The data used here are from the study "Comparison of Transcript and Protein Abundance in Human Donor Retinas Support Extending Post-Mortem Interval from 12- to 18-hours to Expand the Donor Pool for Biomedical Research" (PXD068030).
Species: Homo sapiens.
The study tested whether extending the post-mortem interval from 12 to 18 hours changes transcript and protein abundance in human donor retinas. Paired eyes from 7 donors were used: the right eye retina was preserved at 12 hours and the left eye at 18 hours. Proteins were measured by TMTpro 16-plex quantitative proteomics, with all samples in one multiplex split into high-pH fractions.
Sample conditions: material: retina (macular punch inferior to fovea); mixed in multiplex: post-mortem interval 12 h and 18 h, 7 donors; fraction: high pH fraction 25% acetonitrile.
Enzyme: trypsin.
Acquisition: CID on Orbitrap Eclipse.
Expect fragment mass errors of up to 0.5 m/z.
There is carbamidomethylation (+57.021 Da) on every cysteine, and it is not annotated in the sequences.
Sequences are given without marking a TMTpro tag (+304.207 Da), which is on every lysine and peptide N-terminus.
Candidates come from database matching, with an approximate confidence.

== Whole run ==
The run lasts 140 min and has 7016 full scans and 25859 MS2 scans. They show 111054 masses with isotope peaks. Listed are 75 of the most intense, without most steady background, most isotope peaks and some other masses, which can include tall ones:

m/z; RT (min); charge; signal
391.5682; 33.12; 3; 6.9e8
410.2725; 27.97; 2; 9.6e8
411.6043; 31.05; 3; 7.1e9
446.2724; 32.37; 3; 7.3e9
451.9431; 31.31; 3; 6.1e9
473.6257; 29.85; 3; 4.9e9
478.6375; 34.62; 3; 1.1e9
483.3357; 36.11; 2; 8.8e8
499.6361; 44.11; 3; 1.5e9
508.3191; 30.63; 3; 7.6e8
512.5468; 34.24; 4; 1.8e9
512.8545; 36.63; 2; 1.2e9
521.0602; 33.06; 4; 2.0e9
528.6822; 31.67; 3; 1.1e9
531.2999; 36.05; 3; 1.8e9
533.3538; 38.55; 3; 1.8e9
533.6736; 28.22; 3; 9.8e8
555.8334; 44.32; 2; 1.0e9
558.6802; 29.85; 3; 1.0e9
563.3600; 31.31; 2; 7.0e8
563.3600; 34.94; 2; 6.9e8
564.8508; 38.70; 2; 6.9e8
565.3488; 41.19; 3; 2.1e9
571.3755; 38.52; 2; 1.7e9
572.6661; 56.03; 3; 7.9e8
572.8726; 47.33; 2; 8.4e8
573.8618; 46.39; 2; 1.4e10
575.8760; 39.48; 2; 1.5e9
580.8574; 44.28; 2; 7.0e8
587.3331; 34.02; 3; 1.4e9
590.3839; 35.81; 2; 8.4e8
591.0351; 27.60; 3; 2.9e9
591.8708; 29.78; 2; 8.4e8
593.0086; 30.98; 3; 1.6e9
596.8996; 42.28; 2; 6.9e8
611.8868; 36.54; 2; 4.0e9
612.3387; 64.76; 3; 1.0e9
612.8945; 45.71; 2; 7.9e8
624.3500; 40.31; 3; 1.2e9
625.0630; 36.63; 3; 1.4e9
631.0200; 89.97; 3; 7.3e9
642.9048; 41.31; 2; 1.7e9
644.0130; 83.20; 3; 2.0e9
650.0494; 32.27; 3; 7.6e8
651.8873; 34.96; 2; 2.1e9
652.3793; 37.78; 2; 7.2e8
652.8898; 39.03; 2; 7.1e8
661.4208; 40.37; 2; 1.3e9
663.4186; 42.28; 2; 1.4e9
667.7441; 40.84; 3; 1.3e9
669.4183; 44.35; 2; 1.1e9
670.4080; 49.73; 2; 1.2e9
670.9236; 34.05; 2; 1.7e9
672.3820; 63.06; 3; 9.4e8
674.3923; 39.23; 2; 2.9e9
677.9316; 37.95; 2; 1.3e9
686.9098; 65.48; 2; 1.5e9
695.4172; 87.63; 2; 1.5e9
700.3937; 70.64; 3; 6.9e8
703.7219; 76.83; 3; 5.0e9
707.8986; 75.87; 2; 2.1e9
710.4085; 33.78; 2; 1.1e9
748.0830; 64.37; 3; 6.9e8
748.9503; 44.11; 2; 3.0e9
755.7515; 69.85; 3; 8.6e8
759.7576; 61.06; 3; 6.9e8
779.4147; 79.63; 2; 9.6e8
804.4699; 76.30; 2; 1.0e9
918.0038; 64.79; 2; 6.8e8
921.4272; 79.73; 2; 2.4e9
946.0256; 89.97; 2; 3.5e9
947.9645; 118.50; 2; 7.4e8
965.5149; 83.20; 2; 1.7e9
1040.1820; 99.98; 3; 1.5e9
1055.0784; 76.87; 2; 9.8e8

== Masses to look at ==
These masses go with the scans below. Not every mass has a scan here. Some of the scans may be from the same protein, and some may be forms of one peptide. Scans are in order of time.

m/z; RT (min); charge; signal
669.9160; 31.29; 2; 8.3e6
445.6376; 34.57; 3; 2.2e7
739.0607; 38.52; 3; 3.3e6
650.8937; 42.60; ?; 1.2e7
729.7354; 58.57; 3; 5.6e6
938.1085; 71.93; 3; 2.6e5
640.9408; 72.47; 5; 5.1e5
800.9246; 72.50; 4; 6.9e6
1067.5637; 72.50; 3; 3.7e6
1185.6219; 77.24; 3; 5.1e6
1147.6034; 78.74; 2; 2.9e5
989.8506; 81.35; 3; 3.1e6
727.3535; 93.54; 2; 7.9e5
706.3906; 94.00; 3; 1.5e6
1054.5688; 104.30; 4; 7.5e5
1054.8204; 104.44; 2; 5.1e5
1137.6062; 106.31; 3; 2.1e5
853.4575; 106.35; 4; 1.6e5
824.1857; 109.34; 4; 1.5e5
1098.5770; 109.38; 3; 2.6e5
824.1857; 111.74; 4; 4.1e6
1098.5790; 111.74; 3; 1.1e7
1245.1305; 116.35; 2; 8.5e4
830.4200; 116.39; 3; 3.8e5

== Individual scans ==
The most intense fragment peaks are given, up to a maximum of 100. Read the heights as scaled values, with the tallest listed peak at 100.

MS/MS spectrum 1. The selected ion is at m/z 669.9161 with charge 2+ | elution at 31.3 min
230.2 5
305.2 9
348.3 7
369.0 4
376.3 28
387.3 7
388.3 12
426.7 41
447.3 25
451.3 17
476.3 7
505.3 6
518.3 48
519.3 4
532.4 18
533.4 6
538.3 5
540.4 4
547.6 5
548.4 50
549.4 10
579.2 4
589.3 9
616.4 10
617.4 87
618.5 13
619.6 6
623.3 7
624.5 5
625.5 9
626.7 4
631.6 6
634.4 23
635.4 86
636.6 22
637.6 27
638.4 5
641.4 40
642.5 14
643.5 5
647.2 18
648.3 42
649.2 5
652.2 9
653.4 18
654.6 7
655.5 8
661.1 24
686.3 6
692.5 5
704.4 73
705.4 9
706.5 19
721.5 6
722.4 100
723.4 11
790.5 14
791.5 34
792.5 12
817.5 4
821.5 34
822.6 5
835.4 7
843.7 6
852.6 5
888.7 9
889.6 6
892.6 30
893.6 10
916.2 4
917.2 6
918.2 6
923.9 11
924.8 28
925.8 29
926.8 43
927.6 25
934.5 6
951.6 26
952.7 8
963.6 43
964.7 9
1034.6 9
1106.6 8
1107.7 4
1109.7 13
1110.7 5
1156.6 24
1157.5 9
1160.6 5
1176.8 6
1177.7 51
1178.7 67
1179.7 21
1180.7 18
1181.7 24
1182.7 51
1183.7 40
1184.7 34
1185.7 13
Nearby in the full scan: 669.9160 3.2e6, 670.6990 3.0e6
Fragment annotation:
ion	m/z
a1	348.3
b1	376.3
b2	447.3
y1	451.3
b3	518.3
b3 isotope	519.3
y2	538.3
b4	617.4
b4 isotope	618.5
y3	635.4
parent-H2O 2+	661.1
b5-H2O	686.3
b5	704.4
y4	722.4
y4 isotope	723.4
y5	821.5
y5 isotope	822.6
b7	888.7
y6	892.6
y6 isotope	893.6
y7	963.6
y7 isotope	964.7
Suggested sequence: AAAVSPSK, probability 0.99

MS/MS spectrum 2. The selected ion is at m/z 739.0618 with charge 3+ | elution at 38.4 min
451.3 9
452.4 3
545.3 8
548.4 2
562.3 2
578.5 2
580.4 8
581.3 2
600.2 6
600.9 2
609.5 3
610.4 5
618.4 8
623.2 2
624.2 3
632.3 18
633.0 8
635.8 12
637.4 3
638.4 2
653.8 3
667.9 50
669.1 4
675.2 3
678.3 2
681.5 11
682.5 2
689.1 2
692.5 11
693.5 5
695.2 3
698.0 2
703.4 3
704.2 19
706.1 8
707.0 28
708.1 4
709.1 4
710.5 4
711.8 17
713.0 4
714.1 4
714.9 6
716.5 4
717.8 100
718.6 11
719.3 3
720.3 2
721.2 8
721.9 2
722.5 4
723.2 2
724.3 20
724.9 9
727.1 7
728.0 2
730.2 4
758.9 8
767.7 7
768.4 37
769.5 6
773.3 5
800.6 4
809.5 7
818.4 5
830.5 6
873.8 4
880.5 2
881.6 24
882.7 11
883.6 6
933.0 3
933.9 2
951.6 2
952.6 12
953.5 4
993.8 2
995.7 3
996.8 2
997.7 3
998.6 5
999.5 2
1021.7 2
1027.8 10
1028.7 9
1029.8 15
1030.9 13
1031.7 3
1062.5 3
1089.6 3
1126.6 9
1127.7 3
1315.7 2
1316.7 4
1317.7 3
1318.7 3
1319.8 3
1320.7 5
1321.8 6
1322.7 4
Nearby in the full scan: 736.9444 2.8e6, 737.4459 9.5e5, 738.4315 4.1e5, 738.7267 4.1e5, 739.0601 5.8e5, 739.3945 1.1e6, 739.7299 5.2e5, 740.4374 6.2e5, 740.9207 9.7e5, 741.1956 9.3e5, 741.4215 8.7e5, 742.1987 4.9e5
Fragment annotation:
ion	m/z
y1	451.3
y1 isotope	452.4
y7 2+	545.3
y2	580.4
y2 isotope	581.3
b3	610.4
b9 2+	632.3
y9-H2O 2+	635.8
b10 2+	667.9
y3	681.5
y3 isotope	682.5
b11 2+	724.3
b12-H2O 2+	758.9
y4	768.4
y4 isotope	769.5
b4	773.3
b5	830.5
y5	881.6
y5 isotope	882.7
y6	952.6
y6 isotope	953.5
y7	1089.6
b8	1126.6
b8 isotope	1127.7
Suggested sequence: SM[Oxidation]AYGPAQHAISTEK, probability 0.99

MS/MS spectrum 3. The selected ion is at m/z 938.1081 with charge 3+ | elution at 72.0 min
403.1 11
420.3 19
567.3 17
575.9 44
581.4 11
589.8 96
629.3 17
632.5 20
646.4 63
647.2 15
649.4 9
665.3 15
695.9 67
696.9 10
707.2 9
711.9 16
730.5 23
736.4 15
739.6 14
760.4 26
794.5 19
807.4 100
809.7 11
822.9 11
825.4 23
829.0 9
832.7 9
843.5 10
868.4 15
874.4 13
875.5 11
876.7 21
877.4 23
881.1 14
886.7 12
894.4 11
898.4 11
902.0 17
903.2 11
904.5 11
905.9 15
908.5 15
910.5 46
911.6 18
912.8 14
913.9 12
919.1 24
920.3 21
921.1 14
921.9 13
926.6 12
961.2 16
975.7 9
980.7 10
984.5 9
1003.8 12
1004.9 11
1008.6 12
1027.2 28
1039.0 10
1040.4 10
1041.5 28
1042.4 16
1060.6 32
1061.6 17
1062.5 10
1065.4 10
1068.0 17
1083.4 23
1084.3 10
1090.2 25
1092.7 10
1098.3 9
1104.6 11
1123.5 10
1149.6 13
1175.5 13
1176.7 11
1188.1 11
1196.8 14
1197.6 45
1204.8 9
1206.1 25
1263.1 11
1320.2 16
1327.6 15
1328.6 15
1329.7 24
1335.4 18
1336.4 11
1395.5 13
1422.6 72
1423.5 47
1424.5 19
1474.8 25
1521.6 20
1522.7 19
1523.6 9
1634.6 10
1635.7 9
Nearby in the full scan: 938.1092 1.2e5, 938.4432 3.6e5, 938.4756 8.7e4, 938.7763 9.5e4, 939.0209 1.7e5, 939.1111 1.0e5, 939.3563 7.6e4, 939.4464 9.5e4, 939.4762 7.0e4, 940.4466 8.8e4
Fragment annotation:
ion	m/z
b1	420.3
b8 2+	589.8
y5	629.3
b9 2+	646.4
b10 2+	695.9
y11 2+	711.9
b11 2+	739.6
y6	760.4
y14 2+	886.7
b6	984.5
b15 2+	1027.2
b7	1041.5
b7 isotope	1042.4
y8	1060.6
y8 isotope	1061.6
b16 2+	1092.7
b17 2+	1149.6
y9	1175.5
y9 isotope	1176.7
b18 2+	1206.1
b19 2+	1263.1
y10	1335.4
y10 isotope	1336.4
y11	1422.6
y11 isotope	1423.5
y12	1521.6
y12 isotope	1522.7
Suggested sequence: N[Deamidated]GETYNGHLVSCDNWMNINLR, probability 0.75; NGETYN[Deamidated]GHLVSCDNWMNINLR, probability 0.20
The doubt is over which residue is modified.

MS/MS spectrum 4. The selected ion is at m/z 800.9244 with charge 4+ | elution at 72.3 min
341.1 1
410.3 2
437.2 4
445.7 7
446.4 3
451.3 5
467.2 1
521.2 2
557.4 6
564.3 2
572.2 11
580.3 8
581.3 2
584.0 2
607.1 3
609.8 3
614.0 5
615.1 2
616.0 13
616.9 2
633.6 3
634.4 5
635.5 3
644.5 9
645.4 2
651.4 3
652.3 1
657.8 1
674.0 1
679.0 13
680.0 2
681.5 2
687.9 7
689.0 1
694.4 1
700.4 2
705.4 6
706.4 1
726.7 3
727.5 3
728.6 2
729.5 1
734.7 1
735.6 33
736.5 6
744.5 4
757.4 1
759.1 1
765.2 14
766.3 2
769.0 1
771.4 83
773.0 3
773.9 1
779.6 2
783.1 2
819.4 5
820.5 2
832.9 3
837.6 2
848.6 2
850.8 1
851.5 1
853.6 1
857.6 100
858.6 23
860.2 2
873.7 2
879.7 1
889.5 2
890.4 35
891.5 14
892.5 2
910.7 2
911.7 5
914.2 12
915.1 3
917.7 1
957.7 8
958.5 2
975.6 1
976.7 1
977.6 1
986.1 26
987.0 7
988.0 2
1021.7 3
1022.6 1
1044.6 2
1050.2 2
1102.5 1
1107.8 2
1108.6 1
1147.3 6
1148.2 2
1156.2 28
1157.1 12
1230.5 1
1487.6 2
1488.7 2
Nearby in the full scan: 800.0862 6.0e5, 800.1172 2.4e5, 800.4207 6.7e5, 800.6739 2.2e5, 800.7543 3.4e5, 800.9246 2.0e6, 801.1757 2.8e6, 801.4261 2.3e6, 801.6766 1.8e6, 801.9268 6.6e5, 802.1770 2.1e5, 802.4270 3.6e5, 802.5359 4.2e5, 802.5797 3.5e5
Fragment annotation:
ion	m/z
y1	451.3
y7 2+	557.4
y12 3+	572.2
y13 3+	609.8
y8 2+	614.0
b10 2+	616.0
y3-H2O	633.6
b3	634.4
b11 2+	644.5
y3	651.4
y3 isotope	652.3
y16 3+	681.5
b12 2+	687.9
b4	705.4
b4 isotope	706.4
b13-H2O 2+	735.6
b13 2+	744.5
y19-H2O 3+	765.2
y19 3+	771.4
b5	819.4
b5 isotope	820.5
y21 3+	832.9
y12 2+	857.6
b6	890.4
b6 isotope	891.5
y13 2+	914.2
y14 2+	957.7
y15 2+	986.1
y16 2+	1021.7
y18 2+	1107.8
y19-H2O 2+	1147.3
y19 2+	1156.2
b13	1487.6
b13 isotope	1488.7
Suggested sequence: SEIANAPDGAGSLPCTELPHDLSLK, probability 0.99

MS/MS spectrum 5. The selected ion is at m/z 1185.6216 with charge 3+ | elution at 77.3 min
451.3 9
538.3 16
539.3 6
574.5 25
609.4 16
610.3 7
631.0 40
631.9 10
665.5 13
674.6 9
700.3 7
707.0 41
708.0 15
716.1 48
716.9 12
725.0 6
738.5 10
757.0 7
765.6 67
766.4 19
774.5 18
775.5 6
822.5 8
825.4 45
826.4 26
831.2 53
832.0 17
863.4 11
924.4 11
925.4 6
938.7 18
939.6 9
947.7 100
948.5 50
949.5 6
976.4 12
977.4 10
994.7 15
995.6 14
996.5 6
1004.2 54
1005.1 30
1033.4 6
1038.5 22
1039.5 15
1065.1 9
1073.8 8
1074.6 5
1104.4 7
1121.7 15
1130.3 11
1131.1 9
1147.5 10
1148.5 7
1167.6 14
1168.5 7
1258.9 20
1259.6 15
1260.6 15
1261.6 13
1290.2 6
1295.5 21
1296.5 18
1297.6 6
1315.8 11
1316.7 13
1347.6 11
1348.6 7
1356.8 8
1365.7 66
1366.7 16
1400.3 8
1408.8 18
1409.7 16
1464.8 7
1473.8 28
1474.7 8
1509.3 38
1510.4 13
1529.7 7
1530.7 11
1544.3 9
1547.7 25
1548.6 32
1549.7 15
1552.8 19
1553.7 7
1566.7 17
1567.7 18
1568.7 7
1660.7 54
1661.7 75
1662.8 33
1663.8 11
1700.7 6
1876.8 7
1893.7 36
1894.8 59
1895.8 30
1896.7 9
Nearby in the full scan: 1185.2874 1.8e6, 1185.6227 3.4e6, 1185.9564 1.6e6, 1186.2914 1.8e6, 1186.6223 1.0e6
Fragment annotation:
ion	m/z
y1	451.3
y2	538.3
y2 isotope	539.3
b7 2+	574.5
y3	609.4
y3 isotope	610.3
b8 2+	631.0
b9 2+	674.6
b3	700.3
b10 2+	725.0
y4	738.5
b11 2+	774.5
y5	825.4
y5 isotope	826.4
b12 2+	831.2
b4	863.4
y6	924.4
y6 isotope	925.4
y15 2+	947.7
b5	976.4
b5 isotope	977.4
b15 2+	994.7
y16 2+	1004.2
b6	1033.4
b17 2+	1073.8
y18 2+	1104.4
b18 2+	1130.3
b7	1147.5
b7 isotope	1148.5
b20 2+	1258.9
b8	1260.6
y22 2+	1290.2
b9	1347.6
b9 isotope	1348.6
b22-H2O 2+	1356.8
b22 2+	1365.7
b23-H2O 2+	1400.3
b24-H2O 2+	1464.8
b24 2+	1473.8
b25 2+	1509.3
b11-H2O	1529.7
b11-NH3	1530.7
b11	1547.7
y12	1567.7
y12 isotope	1568.7
b12	1660.7
y15-H2O	1876.8
y15	1894.8
y15 isotope	1895.8
Suggested sequence: EHEYLGNLSTVLPTEGTLQEN[Deamidated]VSEASK, probability 0.55; EHEYLGNLSTVLPTEGTLQ[Deamidated]ENVSEASK, probability 0.35
The doubt is over which residue is modified.

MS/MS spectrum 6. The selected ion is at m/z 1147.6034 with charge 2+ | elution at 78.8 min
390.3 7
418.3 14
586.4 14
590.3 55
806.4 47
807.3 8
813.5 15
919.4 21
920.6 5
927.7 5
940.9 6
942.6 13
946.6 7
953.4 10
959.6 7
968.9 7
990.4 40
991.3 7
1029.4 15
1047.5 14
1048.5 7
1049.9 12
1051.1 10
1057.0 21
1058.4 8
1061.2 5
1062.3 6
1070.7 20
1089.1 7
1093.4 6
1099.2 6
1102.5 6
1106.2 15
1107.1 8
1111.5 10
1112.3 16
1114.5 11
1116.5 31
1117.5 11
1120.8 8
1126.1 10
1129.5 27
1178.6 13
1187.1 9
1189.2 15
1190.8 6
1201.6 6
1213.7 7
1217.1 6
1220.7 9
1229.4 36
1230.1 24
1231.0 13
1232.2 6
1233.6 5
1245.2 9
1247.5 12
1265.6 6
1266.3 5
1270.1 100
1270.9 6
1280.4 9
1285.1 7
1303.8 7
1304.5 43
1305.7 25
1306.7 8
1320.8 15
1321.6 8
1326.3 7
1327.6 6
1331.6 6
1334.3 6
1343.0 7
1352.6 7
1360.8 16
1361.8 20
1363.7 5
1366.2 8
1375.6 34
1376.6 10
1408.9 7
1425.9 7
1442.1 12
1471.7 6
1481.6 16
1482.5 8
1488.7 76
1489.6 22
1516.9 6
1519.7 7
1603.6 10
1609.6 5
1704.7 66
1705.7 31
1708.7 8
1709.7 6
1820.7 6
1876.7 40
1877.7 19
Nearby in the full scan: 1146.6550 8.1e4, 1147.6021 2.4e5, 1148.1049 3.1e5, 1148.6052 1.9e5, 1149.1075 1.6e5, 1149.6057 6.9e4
Fragment annotation:
ion	m/z
a1	390.3
b1	418.3
y5	586.4
b3	590.3
b5	806.4
b5 isotope	807.3
y7	813.5
b6	919.4
b6 isotope	920.6
y8	942.6
b7	990.4
b7 isotope	991.3
y9 or b8-H2O	1029.4
b8	1047.5
b8 isotope	1048.5
y10	1116.5
y10 isotope	1117.5
b9	1178.6
y11	1247.5
b10	1265.6
y12	1304.5
y12 isotope	1305.7
b11	1352.6
y13	1375.6
y13 isotope	1376.6
y14-NH3	1471.7
b12	1481.6
b12 isotope	1482.5
y14	1488.7
y14 isotope	1489.6
y15	1603.6
b13	1609.6
y16	1704.7
y16 isotope	1705.7
b14	1708.7
b14 isotope	1709.7
y18	1876.7
y18 isotope	1877.7
Suggested sequence: IGDTDLAGMSSEQVAQVLR, probability 0.99

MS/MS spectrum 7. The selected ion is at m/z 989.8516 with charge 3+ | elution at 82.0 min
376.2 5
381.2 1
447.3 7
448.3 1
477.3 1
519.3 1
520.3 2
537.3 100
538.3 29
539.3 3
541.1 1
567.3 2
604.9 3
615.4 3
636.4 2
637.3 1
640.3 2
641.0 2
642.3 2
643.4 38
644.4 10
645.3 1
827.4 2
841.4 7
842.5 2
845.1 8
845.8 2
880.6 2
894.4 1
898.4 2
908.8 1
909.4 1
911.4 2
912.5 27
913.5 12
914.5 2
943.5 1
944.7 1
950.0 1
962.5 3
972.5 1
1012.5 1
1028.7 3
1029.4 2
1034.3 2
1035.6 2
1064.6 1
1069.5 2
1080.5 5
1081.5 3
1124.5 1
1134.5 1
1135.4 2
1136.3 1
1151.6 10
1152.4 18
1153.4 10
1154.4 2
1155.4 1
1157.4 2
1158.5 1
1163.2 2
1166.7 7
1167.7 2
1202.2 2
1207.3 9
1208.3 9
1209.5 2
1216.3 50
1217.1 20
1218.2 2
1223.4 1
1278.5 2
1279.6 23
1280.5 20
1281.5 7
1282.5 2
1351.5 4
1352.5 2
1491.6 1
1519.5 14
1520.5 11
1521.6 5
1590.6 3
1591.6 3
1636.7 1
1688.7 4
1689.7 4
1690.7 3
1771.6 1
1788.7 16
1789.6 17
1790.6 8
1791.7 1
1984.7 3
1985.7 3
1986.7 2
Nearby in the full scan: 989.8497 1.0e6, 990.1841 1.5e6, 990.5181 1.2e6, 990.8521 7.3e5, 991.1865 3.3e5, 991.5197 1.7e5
Fragment annotation:
ion	m/z
b1	376.2
b2	447.3
b2 isotope	448.3
y5	537.3
y5 isotope	538.3
a4	615.4
y6	636.4
b12 2+	640.3
b4	643.4
b4 isotope	644.4
b6	841.4
b6 isotope	842.5
y15 2+	845.1
y16 2+	880.6
b7	912.5
b7 isotope	913.5
y20 2+	1028.7
b19 2+	1035.6
b9	1080.5
b9 isotope	1081.5
b10	1151.6
b21 2+	1166.7
b22-H2O 2+	1207.3
b22 2+	1216.3
b12	1279.6
b12 isotope	1280.5
y14	1591.6
y15	1688.7
y15 isotope	1689.7
Suggested sequence: AAPVPTAPAAGAPLM[Oxidation]DFGNDFVPPAPR, probability 0.95; AAPVPTAPAAGAP[Oxidation]LMDFGNDFVPPAPR, probability 0.05
The doubt is over which residue is modified.

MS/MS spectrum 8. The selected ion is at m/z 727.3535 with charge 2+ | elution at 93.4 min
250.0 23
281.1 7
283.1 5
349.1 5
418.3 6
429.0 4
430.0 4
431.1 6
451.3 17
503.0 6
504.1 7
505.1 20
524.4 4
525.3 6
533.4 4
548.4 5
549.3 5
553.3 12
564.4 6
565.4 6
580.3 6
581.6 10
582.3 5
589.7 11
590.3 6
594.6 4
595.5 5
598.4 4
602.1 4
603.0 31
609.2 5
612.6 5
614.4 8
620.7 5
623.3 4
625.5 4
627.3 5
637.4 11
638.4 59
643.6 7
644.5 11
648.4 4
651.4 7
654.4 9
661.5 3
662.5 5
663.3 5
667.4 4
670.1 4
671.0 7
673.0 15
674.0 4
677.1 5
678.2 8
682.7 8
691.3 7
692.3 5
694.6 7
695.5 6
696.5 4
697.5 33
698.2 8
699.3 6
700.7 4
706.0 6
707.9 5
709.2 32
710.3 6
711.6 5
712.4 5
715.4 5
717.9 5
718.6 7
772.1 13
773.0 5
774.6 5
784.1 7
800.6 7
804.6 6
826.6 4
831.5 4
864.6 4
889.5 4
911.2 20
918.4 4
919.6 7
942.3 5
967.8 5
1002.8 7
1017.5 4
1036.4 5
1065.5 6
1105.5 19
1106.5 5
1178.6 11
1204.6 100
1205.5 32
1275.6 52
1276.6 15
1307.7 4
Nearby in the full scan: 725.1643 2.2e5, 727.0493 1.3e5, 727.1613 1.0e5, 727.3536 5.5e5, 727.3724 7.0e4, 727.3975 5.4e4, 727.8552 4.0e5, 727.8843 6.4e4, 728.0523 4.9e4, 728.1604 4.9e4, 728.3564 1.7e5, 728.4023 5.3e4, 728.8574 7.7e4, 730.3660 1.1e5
Fragment annotation:
ion	m/z
y2	250.0
y3	349.1
b1	418.3
y5-H2O	609.2
y5	627.3
b3	712.4
b5	942.3
y8	1036.4
b6	1105.5
b6 isotope	1106.5
b7	1204.6
b7 isotope	1205.5
b8	1275.6
b8 isotope	1276.6
Suggested sequence: IFFDDYVAC, probability 0.99

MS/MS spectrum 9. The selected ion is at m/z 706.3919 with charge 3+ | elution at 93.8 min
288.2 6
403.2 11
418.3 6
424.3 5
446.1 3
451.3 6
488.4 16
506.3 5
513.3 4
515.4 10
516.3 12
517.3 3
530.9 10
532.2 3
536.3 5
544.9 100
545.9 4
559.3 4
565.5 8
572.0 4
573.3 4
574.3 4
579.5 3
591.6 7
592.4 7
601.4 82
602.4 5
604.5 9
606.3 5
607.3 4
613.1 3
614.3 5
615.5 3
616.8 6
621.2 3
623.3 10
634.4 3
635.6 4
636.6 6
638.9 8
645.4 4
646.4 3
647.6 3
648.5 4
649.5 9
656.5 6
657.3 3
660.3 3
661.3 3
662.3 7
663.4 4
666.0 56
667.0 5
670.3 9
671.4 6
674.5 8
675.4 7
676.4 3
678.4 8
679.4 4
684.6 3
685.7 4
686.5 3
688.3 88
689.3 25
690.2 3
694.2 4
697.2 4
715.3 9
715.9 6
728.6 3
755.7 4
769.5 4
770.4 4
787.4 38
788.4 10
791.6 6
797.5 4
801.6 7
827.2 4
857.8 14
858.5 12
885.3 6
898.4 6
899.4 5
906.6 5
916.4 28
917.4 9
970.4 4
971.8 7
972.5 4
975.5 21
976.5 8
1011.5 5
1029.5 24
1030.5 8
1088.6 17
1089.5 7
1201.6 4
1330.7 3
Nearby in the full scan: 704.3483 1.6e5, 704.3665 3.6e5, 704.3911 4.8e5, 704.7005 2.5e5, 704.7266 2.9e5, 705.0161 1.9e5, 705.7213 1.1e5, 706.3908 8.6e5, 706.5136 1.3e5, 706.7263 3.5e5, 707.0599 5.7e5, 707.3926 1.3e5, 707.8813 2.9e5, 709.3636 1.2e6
Fragment annotation:
ion	m/z
y2	288.2
y3	403.2
b1	418.3
b6 2+	488.4
y9 2+	515.4
y4	516.3
y4 isotope	517.3
b7 2+	544.9
y5	573.3
b8 2+	601.4
b2	604.5
b9 2+	666.0
y6-H2O	670.3
y6	688.3
y6 isotope	689.3
b10 2+	715.3
y7	787.4
y7 isotope	788.4
b13 2+	857.8
y8	916.4
y8 isotope	917.4
b6	975.5
b6 isotope	976.5
y9	1029.5
y9 isotope	1030.5
b7	1088.6
b7 isotope	1089.5
b8	1201.6
b9	1330.7
Suggested sequence: LWAGDQILEVN[Deamidated]GIDLR, probability 0.95

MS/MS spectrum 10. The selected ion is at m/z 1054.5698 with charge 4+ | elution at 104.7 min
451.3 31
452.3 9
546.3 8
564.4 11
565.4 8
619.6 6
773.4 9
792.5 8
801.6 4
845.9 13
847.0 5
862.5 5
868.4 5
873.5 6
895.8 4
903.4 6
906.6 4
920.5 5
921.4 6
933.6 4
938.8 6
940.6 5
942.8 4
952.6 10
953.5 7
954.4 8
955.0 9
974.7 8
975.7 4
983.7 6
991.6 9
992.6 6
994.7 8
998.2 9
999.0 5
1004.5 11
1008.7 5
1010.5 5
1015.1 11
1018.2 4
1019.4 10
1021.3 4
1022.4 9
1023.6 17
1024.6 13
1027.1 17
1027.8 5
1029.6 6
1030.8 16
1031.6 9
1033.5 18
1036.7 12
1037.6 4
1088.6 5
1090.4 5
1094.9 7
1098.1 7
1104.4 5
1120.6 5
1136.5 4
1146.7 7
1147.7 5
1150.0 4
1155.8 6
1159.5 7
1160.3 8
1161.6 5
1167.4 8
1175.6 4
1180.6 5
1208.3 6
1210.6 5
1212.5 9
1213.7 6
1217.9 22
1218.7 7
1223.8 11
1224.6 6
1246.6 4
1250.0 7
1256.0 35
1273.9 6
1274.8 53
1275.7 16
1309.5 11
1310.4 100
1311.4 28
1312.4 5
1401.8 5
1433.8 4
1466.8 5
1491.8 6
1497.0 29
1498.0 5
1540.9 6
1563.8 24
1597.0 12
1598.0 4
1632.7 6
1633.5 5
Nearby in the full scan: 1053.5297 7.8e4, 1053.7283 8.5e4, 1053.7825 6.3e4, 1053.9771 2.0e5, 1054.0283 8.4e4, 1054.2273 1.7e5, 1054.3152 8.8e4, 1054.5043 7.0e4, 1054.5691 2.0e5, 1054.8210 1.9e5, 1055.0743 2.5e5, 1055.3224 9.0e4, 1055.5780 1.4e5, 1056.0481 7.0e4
Fragment annotation:
ion	m/z
y1	451.3
y1 isotope	452.3
y2	564.4
y4	792.5
b9 2+	845.9
y5	952.6
y5 isotope	953.5
y6	1023.6
y6 isotope	1024.6
y8	1223.8
y8 isotope	1224.6
b17 2+	1274.8
b18 2+	1310.4
b21 2+	1497.0
b23 2+ or y11	1597.0
Suggested sequence: EEIKEPENIN[Deamidated]AALQETEAPYISIACDLIK, probability 0.80; EEIKEPEN[Deamidated]INAALQETEAPYISIACDLIK, probability 0.15
The doubt is over which residue is modified.

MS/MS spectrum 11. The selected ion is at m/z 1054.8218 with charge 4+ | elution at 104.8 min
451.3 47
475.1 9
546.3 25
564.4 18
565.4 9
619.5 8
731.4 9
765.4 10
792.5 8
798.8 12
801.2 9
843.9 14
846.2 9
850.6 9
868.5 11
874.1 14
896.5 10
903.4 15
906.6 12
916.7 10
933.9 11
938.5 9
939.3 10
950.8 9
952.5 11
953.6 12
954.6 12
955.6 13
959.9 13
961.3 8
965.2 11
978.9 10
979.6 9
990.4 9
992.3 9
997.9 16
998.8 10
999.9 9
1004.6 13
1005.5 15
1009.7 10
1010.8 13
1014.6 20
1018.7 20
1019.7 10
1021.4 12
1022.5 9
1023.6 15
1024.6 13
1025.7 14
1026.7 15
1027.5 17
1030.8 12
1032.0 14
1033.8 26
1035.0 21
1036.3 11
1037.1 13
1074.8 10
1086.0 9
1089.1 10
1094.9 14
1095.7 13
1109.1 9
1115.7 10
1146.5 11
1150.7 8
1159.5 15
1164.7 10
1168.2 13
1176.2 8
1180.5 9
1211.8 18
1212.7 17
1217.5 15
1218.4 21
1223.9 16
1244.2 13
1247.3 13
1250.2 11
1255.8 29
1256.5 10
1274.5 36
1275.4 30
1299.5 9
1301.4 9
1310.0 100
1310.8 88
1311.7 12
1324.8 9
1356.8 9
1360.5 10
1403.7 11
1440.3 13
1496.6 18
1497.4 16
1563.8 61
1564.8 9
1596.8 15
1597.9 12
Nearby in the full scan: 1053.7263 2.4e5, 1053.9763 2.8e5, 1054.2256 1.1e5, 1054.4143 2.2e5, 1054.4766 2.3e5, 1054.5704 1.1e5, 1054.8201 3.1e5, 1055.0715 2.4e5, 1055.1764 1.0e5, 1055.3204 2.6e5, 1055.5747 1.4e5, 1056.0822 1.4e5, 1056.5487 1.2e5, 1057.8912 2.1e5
Fragment annotation:
ion	m/z
y1	451.3
y2	564.4
b5 2+	619.5
y4	792.5
b9 2+	846.2
b11 2+	939.3
y5	952.5
y6	1023.6
y8	1223.9
b17 2+	1274.5
b18 2+	1310.0
b20 2+	1440.3
y11 or b23 2+	1596.8
Suggested sequence: EEIKEPENIN[Deamidated]AALQETEAPYISIACDLIK isolated at M+1, probability 0.40; EEIKEPEN[Deamidated]INAALQETEAPYISIACDLIK isolated at M+1, probability 0.35; EEIKEPENINAALQ[Deamidated]ETEAPYISIACDLIK isolated at M+1, probability 0.10

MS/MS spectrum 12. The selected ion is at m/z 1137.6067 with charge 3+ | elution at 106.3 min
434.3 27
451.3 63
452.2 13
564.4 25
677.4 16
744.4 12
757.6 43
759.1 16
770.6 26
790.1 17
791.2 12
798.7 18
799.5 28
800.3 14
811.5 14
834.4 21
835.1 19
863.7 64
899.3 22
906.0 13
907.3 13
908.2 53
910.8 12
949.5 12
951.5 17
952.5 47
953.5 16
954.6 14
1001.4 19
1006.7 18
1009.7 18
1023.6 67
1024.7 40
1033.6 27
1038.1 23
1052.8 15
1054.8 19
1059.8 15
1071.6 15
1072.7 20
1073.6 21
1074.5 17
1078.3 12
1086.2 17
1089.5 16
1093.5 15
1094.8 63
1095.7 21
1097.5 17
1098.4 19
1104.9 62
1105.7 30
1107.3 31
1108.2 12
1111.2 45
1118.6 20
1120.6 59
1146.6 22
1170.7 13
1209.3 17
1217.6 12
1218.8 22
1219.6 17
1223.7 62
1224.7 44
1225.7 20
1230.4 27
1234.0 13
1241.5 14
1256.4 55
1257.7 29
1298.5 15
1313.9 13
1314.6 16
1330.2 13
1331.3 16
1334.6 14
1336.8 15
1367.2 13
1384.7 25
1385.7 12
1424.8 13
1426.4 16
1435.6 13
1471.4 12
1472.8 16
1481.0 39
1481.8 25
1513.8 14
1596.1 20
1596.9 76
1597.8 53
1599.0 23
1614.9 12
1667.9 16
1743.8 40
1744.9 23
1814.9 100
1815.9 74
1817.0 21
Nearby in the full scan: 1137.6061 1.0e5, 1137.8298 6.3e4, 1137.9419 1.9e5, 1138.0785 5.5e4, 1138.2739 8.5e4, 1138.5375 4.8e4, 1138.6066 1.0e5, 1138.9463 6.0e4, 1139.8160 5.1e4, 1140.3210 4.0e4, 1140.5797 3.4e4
Fragment annotation:
ion	m/z
b1	434.3
y1	451.3
y1 isotope	452.2
y2	564.4
y3	677.4
y12 2+	834.4
b13-H2O 2+	863.7
b14 2+	908.2
y14 2+	949.5
y5	952.5
y5 isotope	953.5
y6	1023.6
y6 isotope	1024.7
b16 2+	1038.1
b7	1072.7
y16 2+	1078.3
b17 2+	1094.8
y7-H2O	1118.6
y8	1223.7
y8 isotope	1224.7
b20 2+	1230.4
y9	1336.8
b10	1384.7
b10 isotope	1385.7
b24 2+	1481.0
b11	1513.8
y11	1596.9
y11 isotope	1597.8
b12	1614.9
y12	1667.9
b13	1743.8
b13 isotope	1744.9
b14	1814.9
b14 isotope	1815.9
Suggested sequence: EPENINAALQETEAPYISIACDLIK, probability 0.99

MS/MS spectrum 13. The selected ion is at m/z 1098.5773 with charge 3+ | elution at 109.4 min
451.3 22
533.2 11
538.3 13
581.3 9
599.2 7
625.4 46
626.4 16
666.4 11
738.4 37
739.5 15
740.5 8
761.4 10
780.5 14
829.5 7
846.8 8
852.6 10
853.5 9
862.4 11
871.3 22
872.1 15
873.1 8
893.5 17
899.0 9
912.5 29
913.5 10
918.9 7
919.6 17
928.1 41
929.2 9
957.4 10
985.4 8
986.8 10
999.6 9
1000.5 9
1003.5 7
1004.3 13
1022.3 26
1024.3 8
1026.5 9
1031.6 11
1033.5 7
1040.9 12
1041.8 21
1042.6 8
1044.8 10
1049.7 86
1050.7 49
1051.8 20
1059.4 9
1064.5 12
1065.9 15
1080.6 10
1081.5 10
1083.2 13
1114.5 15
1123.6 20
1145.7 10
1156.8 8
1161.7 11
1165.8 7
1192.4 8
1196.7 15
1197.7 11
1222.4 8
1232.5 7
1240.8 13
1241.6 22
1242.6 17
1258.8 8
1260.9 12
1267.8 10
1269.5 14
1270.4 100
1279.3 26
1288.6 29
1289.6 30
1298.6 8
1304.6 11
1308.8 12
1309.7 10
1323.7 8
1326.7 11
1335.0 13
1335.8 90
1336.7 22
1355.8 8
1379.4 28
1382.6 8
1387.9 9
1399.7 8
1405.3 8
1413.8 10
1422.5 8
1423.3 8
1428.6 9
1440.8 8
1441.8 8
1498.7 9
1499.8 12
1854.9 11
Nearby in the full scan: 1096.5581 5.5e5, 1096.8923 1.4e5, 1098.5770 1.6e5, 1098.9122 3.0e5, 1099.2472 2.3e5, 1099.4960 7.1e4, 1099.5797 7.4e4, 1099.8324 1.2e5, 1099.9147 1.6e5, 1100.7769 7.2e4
Fragment annotation:
ion	m/z
y1	451.3
y2	538.3
y3	625.4
y3 isotope	626.4
y4	738.4
y4 isotope	739.5
b13 2+	871.3
b5	912.5
b5 isotope	913.5
b6	999.6
y15 2+	1003.5
y7-H2O	1031.6
y7 or b16 2+	1049.7
b7	1114.5
y8	1196.7
y8 isotope	1197.7
b19 2+	1222.4
b9	1288.6
y9-NH3	1308.8
y9-NH3 isotope	1309.7
y10	1440.8
y10 isotope	1441.8
b11	1498.7
Suggested sequence: ETETFSDSSPIEIIDEFPTLISSK, probability 0.99

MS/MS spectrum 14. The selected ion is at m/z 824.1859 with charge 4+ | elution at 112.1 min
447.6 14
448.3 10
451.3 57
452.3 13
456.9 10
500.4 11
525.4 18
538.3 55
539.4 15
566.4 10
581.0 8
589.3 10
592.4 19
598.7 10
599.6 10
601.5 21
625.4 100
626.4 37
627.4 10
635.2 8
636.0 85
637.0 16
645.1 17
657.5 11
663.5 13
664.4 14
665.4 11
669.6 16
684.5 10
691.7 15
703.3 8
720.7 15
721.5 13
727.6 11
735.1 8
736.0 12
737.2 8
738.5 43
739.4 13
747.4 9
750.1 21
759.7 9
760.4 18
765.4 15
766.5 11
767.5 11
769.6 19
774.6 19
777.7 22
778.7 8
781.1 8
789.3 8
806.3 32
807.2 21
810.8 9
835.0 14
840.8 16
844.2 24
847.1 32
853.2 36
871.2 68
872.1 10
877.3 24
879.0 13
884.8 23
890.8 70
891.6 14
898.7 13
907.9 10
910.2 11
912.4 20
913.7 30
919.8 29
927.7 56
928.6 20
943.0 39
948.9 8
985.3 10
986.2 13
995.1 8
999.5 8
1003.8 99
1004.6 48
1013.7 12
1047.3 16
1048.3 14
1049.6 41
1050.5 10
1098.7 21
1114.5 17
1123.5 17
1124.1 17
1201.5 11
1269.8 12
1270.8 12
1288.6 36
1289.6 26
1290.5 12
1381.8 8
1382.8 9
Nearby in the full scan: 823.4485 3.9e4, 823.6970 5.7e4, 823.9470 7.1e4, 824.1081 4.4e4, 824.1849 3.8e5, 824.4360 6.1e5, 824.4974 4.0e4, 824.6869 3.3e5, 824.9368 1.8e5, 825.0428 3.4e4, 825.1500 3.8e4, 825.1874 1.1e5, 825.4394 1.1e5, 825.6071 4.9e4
The same neutral mass as scan 13, at another charge, but 3 min later. Shared peaks include scan 13's b7, b9, b13 2+, y1, y2, y3, y4 and y15 2+.
Fragment annotation:
ion	m/z
y1	451.3
y1 isotope	452.3
y2	538.3
y2 isotope	539.4
y3	625.4
y3 isotope	626.4
b3	664.4
y4	738.5
y4 isotope	739.4
b4-H2O	747.4
b4	765.4
b13 2+	871.2
y13 2+	898.7
b5	912.4
b14 2+	927.7
b6	999.5
y15 2+	1003.8
y16 2+	1047.3
y7 or b16 2+	1049.6
b7	1114.5
b8	1201.5
b9	1288.6
b9 isotope	1289.6
Suggested sequence: ETETFSDSSPIEIIDEFPTLISSK, probability 0.99

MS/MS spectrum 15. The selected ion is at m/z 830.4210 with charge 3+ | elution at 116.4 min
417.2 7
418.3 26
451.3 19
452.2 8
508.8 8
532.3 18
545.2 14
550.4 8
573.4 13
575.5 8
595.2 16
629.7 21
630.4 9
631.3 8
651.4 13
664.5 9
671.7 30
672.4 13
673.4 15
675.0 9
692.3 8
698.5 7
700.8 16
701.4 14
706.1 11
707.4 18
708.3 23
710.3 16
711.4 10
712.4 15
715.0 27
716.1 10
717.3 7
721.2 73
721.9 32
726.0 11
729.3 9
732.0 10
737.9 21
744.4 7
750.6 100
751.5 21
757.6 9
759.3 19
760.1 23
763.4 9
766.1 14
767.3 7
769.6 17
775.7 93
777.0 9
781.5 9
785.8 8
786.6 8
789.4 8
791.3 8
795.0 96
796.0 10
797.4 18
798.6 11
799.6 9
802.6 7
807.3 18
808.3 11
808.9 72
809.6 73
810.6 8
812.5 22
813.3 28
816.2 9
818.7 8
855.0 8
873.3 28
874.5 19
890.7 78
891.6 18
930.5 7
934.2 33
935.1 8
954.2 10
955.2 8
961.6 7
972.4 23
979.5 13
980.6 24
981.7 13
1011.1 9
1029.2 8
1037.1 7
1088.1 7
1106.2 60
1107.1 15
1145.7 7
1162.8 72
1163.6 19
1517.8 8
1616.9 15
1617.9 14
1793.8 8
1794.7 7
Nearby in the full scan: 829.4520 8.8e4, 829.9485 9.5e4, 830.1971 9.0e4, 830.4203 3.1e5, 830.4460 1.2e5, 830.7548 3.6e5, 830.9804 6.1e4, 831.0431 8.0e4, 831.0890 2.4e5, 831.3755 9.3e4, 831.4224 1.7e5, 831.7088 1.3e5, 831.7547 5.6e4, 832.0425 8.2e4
Fragment annotation:
ion	m/z
b1	418.3
b6 2+	508.8
b9-H2O 2+	664.5
b9 2+	673.4
y6-H2O	692.3
y6	710.3
b10-H2O 2+	715.0
b11-H2O 2+	750.6
b11 2+	759.3
b12 2+	808.9
y7	873.3
y7 isotope	874.5
b13 2+	890.7
b14 2+	934.2
y8	972.4
b17 2+	1106.2
b7	1145.7
b18 2+	1162.8
b11	1517.8
b12	1616.9
b12 isotope	1617.9
Suggested sequence: IPLQMEELSTAVYSNDDLF, probability 0.90

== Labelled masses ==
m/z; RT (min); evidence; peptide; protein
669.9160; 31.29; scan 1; AAAVSPSK; RTN4
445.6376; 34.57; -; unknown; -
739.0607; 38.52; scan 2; SM[Oxidation]AYGPAQHAISTEK; PHPT1
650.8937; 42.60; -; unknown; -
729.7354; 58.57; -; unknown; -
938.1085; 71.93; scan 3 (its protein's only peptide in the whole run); N[Deamidated]GETYNGHLVSCDNWMNINLR (site uncertain); LSM4 (rests on one peptide)
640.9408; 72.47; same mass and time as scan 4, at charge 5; SEIANAPDGAGSLPCTELPHDLSLK; RTN4
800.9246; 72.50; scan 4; SEIANAPDGAGSLPCTELPHDLSLK; RTN4
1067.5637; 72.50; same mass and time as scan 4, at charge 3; SEIANAPDGAGSLPCTELPHDLSLK; RTN4
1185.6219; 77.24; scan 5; EHEYLGNLSTVLPTEGTLQEN[Deamidated]VSEASK (site uncertain); RTN4
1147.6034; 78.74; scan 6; IGDTDLAGMSSEQVAQVLR; MPDZ
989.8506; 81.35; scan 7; AAPVPTAPAAGAPLM[Oxidation]DFGNDFVPPAPR (site uncertain); RTN4
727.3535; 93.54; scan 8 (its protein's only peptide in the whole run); IFFDDYVAC; GCA (rests on one peptide)
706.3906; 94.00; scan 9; LWAGDQILEVN[Deamidated]GIDLR; MPDZ
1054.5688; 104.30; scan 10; EEIKEPENIN[Deamidated]AALQETEAPYISIACDLIK (site uncertain); RTN4
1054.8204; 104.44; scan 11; EEIKEPENIN[Deamidated]AALQETEAPYISIACDLIK isolated at M+1 (uncertain); RTN4
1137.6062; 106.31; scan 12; EPENINAALQETEAPYISIACDLIK; RTN4
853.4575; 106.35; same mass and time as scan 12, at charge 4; EPENINAALQETEAPYISIACDLIK; RTN4
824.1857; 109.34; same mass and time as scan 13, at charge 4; ETETFSDSSPIEIIDEFPTLISSK; RTN4
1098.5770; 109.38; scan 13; ETETFSDSSPIEIIDEFPTLISSK; RTN4
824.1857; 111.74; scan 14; ETETFSDSSPIEIIDEFPTLISSK; RTN4
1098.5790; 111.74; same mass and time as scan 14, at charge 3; ETETFSDSSPIEIIDEFPTLISSK; RTN4
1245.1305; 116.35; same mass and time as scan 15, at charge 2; IPLQMEELSTAVYSNDDLF; RTN4
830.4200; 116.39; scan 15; IPLQMEELSTAVYSNDDLF; RTN4

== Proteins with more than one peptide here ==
- Scans 1, 4, 5, 7, 10, 11, 12, 13, 14 and 15: 8 peptides of Reticulon-4 (RTN4, Q9NQC3). These scans cover residues 65-91, 125-132, 248-274, 675-703, 828-846, 855-878 and 898-922 of its 1192 residues.
- Scans 6 and 9: 2 peptides of Multiple PDZ domain protein (MPDZ, O75970). These scans cover residues 305-323 and 1671-1686 of its 2070 residues.